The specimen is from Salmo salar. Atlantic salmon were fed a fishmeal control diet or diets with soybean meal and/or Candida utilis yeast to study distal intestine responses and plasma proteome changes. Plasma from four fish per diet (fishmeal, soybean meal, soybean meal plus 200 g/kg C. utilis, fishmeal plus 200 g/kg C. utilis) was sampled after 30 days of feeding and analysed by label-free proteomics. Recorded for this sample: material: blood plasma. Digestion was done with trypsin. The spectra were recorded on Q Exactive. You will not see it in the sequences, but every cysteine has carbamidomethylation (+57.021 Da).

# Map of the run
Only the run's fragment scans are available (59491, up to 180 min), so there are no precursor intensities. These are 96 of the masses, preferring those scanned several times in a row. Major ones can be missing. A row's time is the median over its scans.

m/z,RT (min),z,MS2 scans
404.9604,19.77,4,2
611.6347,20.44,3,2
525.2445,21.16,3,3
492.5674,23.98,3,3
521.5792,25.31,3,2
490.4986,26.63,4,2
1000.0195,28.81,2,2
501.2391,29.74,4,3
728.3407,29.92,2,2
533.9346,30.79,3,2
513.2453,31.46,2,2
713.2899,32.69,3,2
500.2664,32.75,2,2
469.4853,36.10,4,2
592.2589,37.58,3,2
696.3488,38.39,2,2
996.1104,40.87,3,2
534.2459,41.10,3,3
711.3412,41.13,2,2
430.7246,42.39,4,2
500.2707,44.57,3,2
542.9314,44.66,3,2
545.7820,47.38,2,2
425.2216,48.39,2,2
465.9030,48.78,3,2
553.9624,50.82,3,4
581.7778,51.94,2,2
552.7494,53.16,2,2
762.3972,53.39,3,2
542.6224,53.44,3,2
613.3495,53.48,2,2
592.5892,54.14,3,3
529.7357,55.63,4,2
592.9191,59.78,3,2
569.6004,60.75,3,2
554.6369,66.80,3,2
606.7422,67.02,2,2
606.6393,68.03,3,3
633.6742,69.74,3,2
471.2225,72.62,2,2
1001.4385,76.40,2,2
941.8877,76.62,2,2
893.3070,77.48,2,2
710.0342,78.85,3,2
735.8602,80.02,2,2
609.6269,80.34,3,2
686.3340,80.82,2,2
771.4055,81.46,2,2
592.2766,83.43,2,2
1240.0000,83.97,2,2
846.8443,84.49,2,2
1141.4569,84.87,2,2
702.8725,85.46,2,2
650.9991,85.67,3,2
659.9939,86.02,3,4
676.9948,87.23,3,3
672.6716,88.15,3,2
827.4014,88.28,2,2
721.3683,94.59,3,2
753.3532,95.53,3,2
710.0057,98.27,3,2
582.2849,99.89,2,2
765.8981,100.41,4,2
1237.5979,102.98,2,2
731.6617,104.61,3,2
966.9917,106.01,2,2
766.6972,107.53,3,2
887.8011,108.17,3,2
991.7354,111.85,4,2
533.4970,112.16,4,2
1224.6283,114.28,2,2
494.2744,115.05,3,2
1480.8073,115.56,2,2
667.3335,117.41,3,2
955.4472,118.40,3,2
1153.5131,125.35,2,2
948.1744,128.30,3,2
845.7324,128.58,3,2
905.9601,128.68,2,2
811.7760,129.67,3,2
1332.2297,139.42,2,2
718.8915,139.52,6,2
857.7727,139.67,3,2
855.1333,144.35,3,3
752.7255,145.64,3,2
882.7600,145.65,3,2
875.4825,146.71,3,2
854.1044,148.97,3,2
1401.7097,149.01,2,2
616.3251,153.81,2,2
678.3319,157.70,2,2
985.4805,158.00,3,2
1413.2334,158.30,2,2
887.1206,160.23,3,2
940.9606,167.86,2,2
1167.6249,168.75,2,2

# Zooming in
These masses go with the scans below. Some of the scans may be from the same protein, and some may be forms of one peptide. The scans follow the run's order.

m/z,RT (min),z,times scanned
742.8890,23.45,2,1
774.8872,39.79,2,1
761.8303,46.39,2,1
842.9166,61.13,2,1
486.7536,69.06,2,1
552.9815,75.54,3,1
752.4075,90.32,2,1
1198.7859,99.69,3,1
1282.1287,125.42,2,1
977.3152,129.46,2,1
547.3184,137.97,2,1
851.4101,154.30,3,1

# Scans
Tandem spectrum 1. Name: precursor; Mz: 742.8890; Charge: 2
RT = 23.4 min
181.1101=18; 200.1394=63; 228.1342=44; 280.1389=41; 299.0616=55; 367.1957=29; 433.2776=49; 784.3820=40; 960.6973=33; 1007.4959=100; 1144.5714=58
Peak assignments: y10 1007.4959; a2 200.1394; y11 1144.5714; y4 433.2776; b2 228.1342
Peptide: NIIHGSDSLDSAKK
Assignment confidence: strong, 90%
Not ruled out: nothing close

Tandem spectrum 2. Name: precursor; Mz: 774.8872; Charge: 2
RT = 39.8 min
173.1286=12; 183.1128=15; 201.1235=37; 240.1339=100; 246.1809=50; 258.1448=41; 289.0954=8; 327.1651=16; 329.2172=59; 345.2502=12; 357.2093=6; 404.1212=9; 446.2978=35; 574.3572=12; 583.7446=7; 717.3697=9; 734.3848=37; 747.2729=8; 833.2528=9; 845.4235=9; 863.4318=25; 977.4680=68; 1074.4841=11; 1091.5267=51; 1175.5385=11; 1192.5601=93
Peak assignments: b3-H2O 240.1339; y10 1192.5601; y8 977.4680; a4 329.2172; y9 1091.5267; y2 246.1809; b3 258.1448; b2 201.1235; y6 734.3848; y4 446.2978; y7 863.4318; b2-H2O 183.1128; y3 345.2502; a2 173.1286; y5 574.3572; y10-NH3 1175.5385; y9-NH3 1074.4841; y6-NH3 717.3697; int. NEC 404.1212; y7-H2O 845.4235; int. CQ 289.0954; b4 357.2093
Peptide: LSGVTNNECQTVVK
Assignment confidence: very strong, 99%
Not ruled out: nothing close

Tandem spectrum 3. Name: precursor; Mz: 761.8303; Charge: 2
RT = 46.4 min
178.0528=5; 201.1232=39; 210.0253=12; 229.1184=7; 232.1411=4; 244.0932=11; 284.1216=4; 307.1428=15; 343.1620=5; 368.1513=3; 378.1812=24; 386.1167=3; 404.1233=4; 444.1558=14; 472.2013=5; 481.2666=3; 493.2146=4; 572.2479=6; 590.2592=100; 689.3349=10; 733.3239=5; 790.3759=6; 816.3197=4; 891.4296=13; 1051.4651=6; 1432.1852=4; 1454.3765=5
Peak assignments: y5 590.2592; a2 201.1232; y3 378.1812; y2 307.1428; int. PDAC 444.1558; y8 891.4296; int. NE 244.0932; y6 689.3349; b2 229.1184; y9 1051.4651; y7 790.3759; y5-H2O 572.2479; b3 343.1620; b4 472.2013; b7-H2O 816.3197; int. NEC 404.1233; y4 493.2146; int. NEC-H2O 386.1167
Peptide: DINECTTVPDACK
Assignment confidence: very strong, 99%
Not ruled out: nothing close

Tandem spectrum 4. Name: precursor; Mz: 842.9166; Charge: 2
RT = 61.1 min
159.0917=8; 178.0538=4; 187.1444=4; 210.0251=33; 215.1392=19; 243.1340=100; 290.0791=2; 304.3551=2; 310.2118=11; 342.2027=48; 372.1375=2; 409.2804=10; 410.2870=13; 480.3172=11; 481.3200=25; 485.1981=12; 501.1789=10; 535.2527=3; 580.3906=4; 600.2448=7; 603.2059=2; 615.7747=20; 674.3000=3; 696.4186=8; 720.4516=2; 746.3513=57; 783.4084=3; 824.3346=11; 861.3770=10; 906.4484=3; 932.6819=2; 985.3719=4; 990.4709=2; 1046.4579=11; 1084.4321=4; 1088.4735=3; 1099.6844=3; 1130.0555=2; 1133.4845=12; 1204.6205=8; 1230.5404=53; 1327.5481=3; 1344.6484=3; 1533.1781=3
Peak assignments: b2 243.1340; y6 746.3513; y11 1230.5404; b3 342.2027; y11++ 615.7747; a2 215.1392; int. PSGQD 485.1981; y10 1133.4845; int. VLP 310.2118; y9 1046.4579; y7 861.3770; int. PNCE 501.1789; int. PNCEV 600.2448; y4 535.2527; int. CE 290.0791
Peptide: LEVLPSGQDPNCEVK
Assignment confidence: very strong, 99%
Not ruled out: nothing close

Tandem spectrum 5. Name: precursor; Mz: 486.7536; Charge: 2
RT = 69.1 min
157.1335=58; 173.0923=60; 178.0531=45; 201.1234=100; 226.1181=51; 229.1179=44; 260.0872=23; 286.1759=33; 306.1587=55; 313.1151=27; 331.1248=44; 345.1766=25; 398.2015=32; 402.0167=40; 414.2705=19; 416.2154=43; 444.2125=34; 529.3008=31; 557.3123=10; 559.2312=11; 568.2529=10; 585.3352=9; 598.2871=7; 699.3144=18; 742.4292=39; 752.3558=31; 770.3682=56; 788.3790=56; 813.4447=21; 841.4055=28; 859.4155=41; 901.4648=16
Peak assignments: b2 201.1234; int. SEN 331.1248; a4 416.2154; y8 859.4155; b4 444.2125; y5 529.3008; y8-H2O 841.4055; int. SEN-H2O 313.1151; y4 414.2705; b5 559.2312
Peptide: LSENDPGLK
Assignment confidence: very strong, 98%
Not ruled out: nothing close

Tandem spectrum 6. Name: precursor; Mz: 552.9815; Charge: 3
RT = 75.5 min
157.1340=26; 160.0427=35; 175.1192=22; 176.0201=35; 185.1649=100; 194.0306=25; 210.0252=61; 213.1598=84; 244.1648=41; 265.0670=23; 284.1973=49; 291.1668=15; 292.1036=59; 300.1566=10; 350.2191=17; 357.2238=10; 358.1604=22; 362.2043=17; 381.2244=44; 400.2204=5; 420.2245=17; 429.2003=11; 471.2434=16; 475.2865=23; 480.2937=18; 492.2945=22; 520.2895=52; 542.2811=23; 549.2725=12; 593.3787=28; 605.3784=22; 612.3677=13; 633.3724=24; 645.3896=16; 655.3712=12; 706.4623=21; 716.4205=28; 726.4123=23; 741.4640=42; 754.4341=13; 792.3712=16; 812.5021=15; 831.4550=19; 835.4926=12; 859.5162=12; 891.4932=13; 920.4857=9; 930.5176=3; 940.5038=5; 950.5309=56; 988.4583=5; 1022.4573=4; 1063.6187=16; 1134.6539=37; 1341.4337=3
Peak assignments: y7 716.4205; b7 726.4123; y5 475.2865; y8 831.4550; y4 362.2043; y3 291.1668; b6 612.3677; b9 940.5038; y9 930.5176
Peptide: AGLKLENVDLQLAGSK as its M+1 isotope
Assignment confidence: strong, 90%
Not ruled out: nothing close

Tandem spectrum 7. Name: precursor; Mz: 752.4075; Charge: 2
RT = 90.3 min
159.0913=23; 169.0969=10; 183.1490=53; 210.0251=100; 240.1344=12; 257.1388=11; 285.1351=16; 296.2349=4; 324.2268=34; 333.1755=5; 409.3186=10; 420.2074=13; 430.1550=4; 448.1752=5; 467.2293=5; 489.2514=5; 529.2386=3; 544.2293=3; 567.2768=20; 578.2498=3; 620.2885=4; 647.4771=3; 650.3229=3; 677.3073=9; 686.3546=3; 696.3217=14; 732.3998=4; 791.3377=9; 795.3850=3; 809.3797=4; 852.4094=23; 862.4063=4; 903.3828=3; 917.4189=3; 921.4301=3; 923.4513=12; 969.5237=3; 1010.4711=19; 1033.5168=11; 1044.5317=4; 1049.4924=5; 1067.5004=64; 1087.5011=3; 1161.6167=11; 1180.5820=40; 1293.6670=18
Peak assignments: y11 1067.5004; a2 183.1490; y12 1180.5820; b3 324.2268; y8 852.4094; y5 567.2768; y10 1010.4711; y13 1293.6670; y6 696.3217; y4 420.2074; y9 923.4513; y11-H2O 1049.4924; y3 333.1755; a3 296.2349; y7 795.3850
Peptide: IPLIGSAGVEFSGEK
Assignment confidence: very strong, 99%
Not ruled out: nothing close

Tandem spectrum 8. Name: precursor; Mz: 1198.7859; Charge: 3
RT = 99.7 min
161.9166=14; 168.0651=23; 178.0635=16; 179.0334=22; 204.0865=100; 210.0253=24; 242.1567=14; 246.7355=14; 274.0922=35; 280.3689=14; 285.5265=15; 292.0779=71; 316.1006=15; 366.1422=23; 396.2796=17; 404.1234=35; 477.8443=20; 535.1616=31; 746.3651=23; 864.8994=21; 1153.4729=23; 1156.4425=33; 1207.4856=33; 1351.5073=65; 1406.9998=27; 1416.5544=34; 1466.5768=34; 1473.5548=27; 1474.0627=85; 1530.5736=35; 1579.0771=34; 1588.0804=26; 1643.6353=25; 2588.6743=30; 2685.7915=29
Peak assignments: y23++ isotope 1474.0627; b2 292.0779; y21++ 1351.5073; int. CQD 404.1234; y25-NH3++ 1579.0771; y11 1466.5768; y18++ 1156.4425; b4 535.1616; y23++ 1473.5548; y6 746.3651
Peptide: MCQDIDECETGNNCREDEMCWNYFGGFR as its M+1 isotope
Assignment confidence: strong, 85%
Not ruled out: nothing close

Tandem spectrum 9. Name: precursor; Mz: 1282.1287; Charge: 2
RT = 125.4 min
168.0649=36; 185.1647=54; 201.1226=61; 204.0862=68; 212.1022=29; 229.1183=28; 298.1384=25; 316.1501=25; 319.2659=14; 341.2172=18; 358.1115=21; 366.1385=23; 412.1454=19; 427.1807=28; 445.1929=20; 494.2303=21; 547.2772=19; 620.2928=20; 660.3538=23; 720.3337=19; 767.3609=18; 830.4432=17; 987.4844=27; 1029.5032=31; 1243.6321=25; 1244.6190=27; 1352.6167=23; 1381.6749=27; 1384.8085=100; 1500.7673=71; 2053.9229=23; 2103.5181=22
Peak assignments: no ion series assigned
Peptide: no confident match

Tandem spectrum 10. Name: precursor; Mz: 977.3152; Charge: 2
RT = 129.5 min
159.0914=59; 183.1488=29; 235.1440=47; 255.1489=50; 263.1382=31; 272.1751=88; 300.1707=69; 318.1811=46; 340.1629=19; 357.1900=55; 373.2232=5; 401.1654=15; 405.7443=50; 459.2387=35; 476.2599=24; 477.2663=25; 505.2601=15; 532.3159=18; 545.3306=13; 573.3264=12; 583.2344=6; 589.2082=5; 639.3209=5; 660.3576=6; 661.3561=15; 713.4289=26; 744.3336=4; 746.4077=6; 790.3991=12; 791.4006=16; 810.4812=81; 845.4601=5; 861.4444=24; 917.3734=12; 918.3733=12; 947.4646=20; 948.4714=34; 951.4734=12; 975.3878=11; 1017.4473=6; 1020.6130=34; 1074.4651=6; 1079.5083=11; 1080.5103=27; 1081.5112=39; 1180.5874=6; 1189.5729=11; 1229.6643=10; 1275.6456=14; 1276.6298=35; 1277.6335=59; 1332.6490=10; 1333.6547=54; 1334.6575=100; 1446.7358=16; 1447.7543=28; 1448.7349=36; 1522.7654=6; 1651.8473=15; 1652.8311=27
Peak assignments: no ion series assigned
Peptide: unidentified

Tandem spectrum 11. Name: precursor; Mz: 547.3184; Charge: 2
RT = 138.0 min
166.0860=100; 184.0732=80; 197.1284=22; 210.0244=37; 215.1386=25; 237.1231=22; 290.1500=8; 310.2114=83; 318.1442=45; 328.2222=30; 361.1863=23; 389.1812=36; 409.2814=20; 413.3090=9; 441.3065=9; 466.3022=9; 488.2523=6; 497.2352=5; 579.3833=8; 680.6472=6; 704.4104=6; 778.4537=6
Peak assignments: y1 166.0860; b3-H2O 310.2114; int. GPY 318.1442; int. GPYA 389.1812; b3 328.2222; b2 215.1386; b2-H2O 197.1284; y2 237.1231; b4 441.3065; a4 413.3090; b6-H2O 579.3833; y4 497.2352
Peptide: LTIIVGPYAF
Assignment confidence: very strong, 99%
Not ruled out: nothing close

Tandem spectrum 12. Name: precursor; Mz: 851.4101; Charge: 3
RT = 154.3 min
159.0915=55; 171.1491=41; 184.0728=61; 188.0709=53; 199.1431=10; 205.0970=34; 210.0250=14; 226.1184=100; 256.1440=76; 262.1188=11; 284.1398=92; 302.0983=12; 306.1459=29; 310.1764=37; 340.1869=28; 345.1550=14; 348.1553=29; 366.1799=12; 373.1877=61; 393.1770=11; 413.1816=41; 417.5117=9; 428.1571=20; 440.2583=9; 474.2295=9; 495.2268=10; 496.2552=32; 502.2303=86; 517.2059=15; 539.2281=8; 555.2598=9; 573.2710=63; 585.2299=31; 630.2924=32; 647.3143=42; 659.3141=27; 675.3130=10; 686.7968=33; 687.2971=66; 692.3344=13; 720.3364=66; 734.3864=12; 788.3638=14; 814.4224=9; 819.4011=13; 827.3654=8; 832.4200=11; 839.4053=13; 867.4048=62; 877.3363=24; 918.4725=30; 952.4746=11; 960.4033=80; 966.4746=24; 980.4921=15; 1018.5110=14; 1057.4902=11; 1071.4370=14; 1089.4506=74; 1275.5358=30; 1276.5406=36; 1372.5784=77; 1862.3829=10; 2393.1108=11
Peak assignments: int. PQFE 502.2303; y7 960.4033; y10 1372.5784; y8 1089.4506; y10++ isotope 687.2971; int. PQFEAF 720.3364; int. PQF 373.1877; immonium W 159.0915; a2 171.1491; int. PWE 413.1816; y2 310.1764; y9 isotope 1276.5406; y10++ 686.7968; y3 496.2552; int. PWEGD 585.2299; b8 918.4725; y9 1275.5358; int. FEA 348.1553; y4 659.3141; y5 788.3638; y8-H2O 1071.4370; int. AFF 366.1799; int. EGD 302.0983; int. FEAF 495.2268; b2 199.1431
Peptide: VVPQFEAFFLPWEGDEYWYK as its M+2 isotope
Assignment confidence: very strong, 99%
Not ruled out: nothing close

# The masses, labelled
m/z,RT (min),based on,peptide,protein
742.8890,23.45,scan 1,NIIHGSDSLDSAKK,nme1
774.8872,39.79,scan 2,LSGVTNNECQTVVK,Natterin-3 (A0A1S3NMU0)
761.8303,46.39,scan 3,DINECTTVPDACK,EGF-containing fibulin-like extracellular matrix protein 1 isoform X1 (A0A1S3PEA9)
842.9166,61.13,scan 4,LEVLPSGQDPNCEVK,il-1racp
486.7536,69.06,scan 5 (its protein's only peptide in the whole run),LSENDPGLK,ctsf (rests on one peptide)
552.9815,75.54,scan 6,AGLKLENVDLQLAGSK as its M+1 isotope,Perforin-1-like (A0A1S3LHF2)
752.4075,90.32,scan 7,IPLIGSAGVEFSGEK,Natterin-3 (A0A1S3NMU0)
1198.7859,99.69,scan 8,MCQDIDECETGNNCREDEMCWNYFGGFR as its M+1 isotope,EGF-containing fibulin-like extracellular matrix protein 1 isoform X1 (A0A1S3PEA9)
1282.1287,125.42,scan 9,unassigned,-
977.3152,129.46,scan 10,unassigned,-
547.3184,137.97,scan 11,LTIIVGPYAF,EGF-containing fibulin-like extracellular matrix protein 1 isoform X1 (A0A1S3PEA9)
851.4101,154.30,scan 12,VVPQFEAFFLPWEGDEYWYK as its M+2 isotope,Natterin-3 (A0A1S3NMU0)

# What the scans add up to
- Scans 2, 7 and 12: 3 peptides of Natterin-3 (LOC106580260, A0A1S3NMU0). These scans cover residues 194-213, 251-264 and 296-310 of its 402 residues.
- Scans 3, 8 and 11: 3 peptides of EGF-containing fibulin-like extracellular matrix protein 1 isoform X1 (LOC106584872, A0A1S3PEA9). These scans cover residues 87-99, 256-283 and 408-417 of its 417 residues.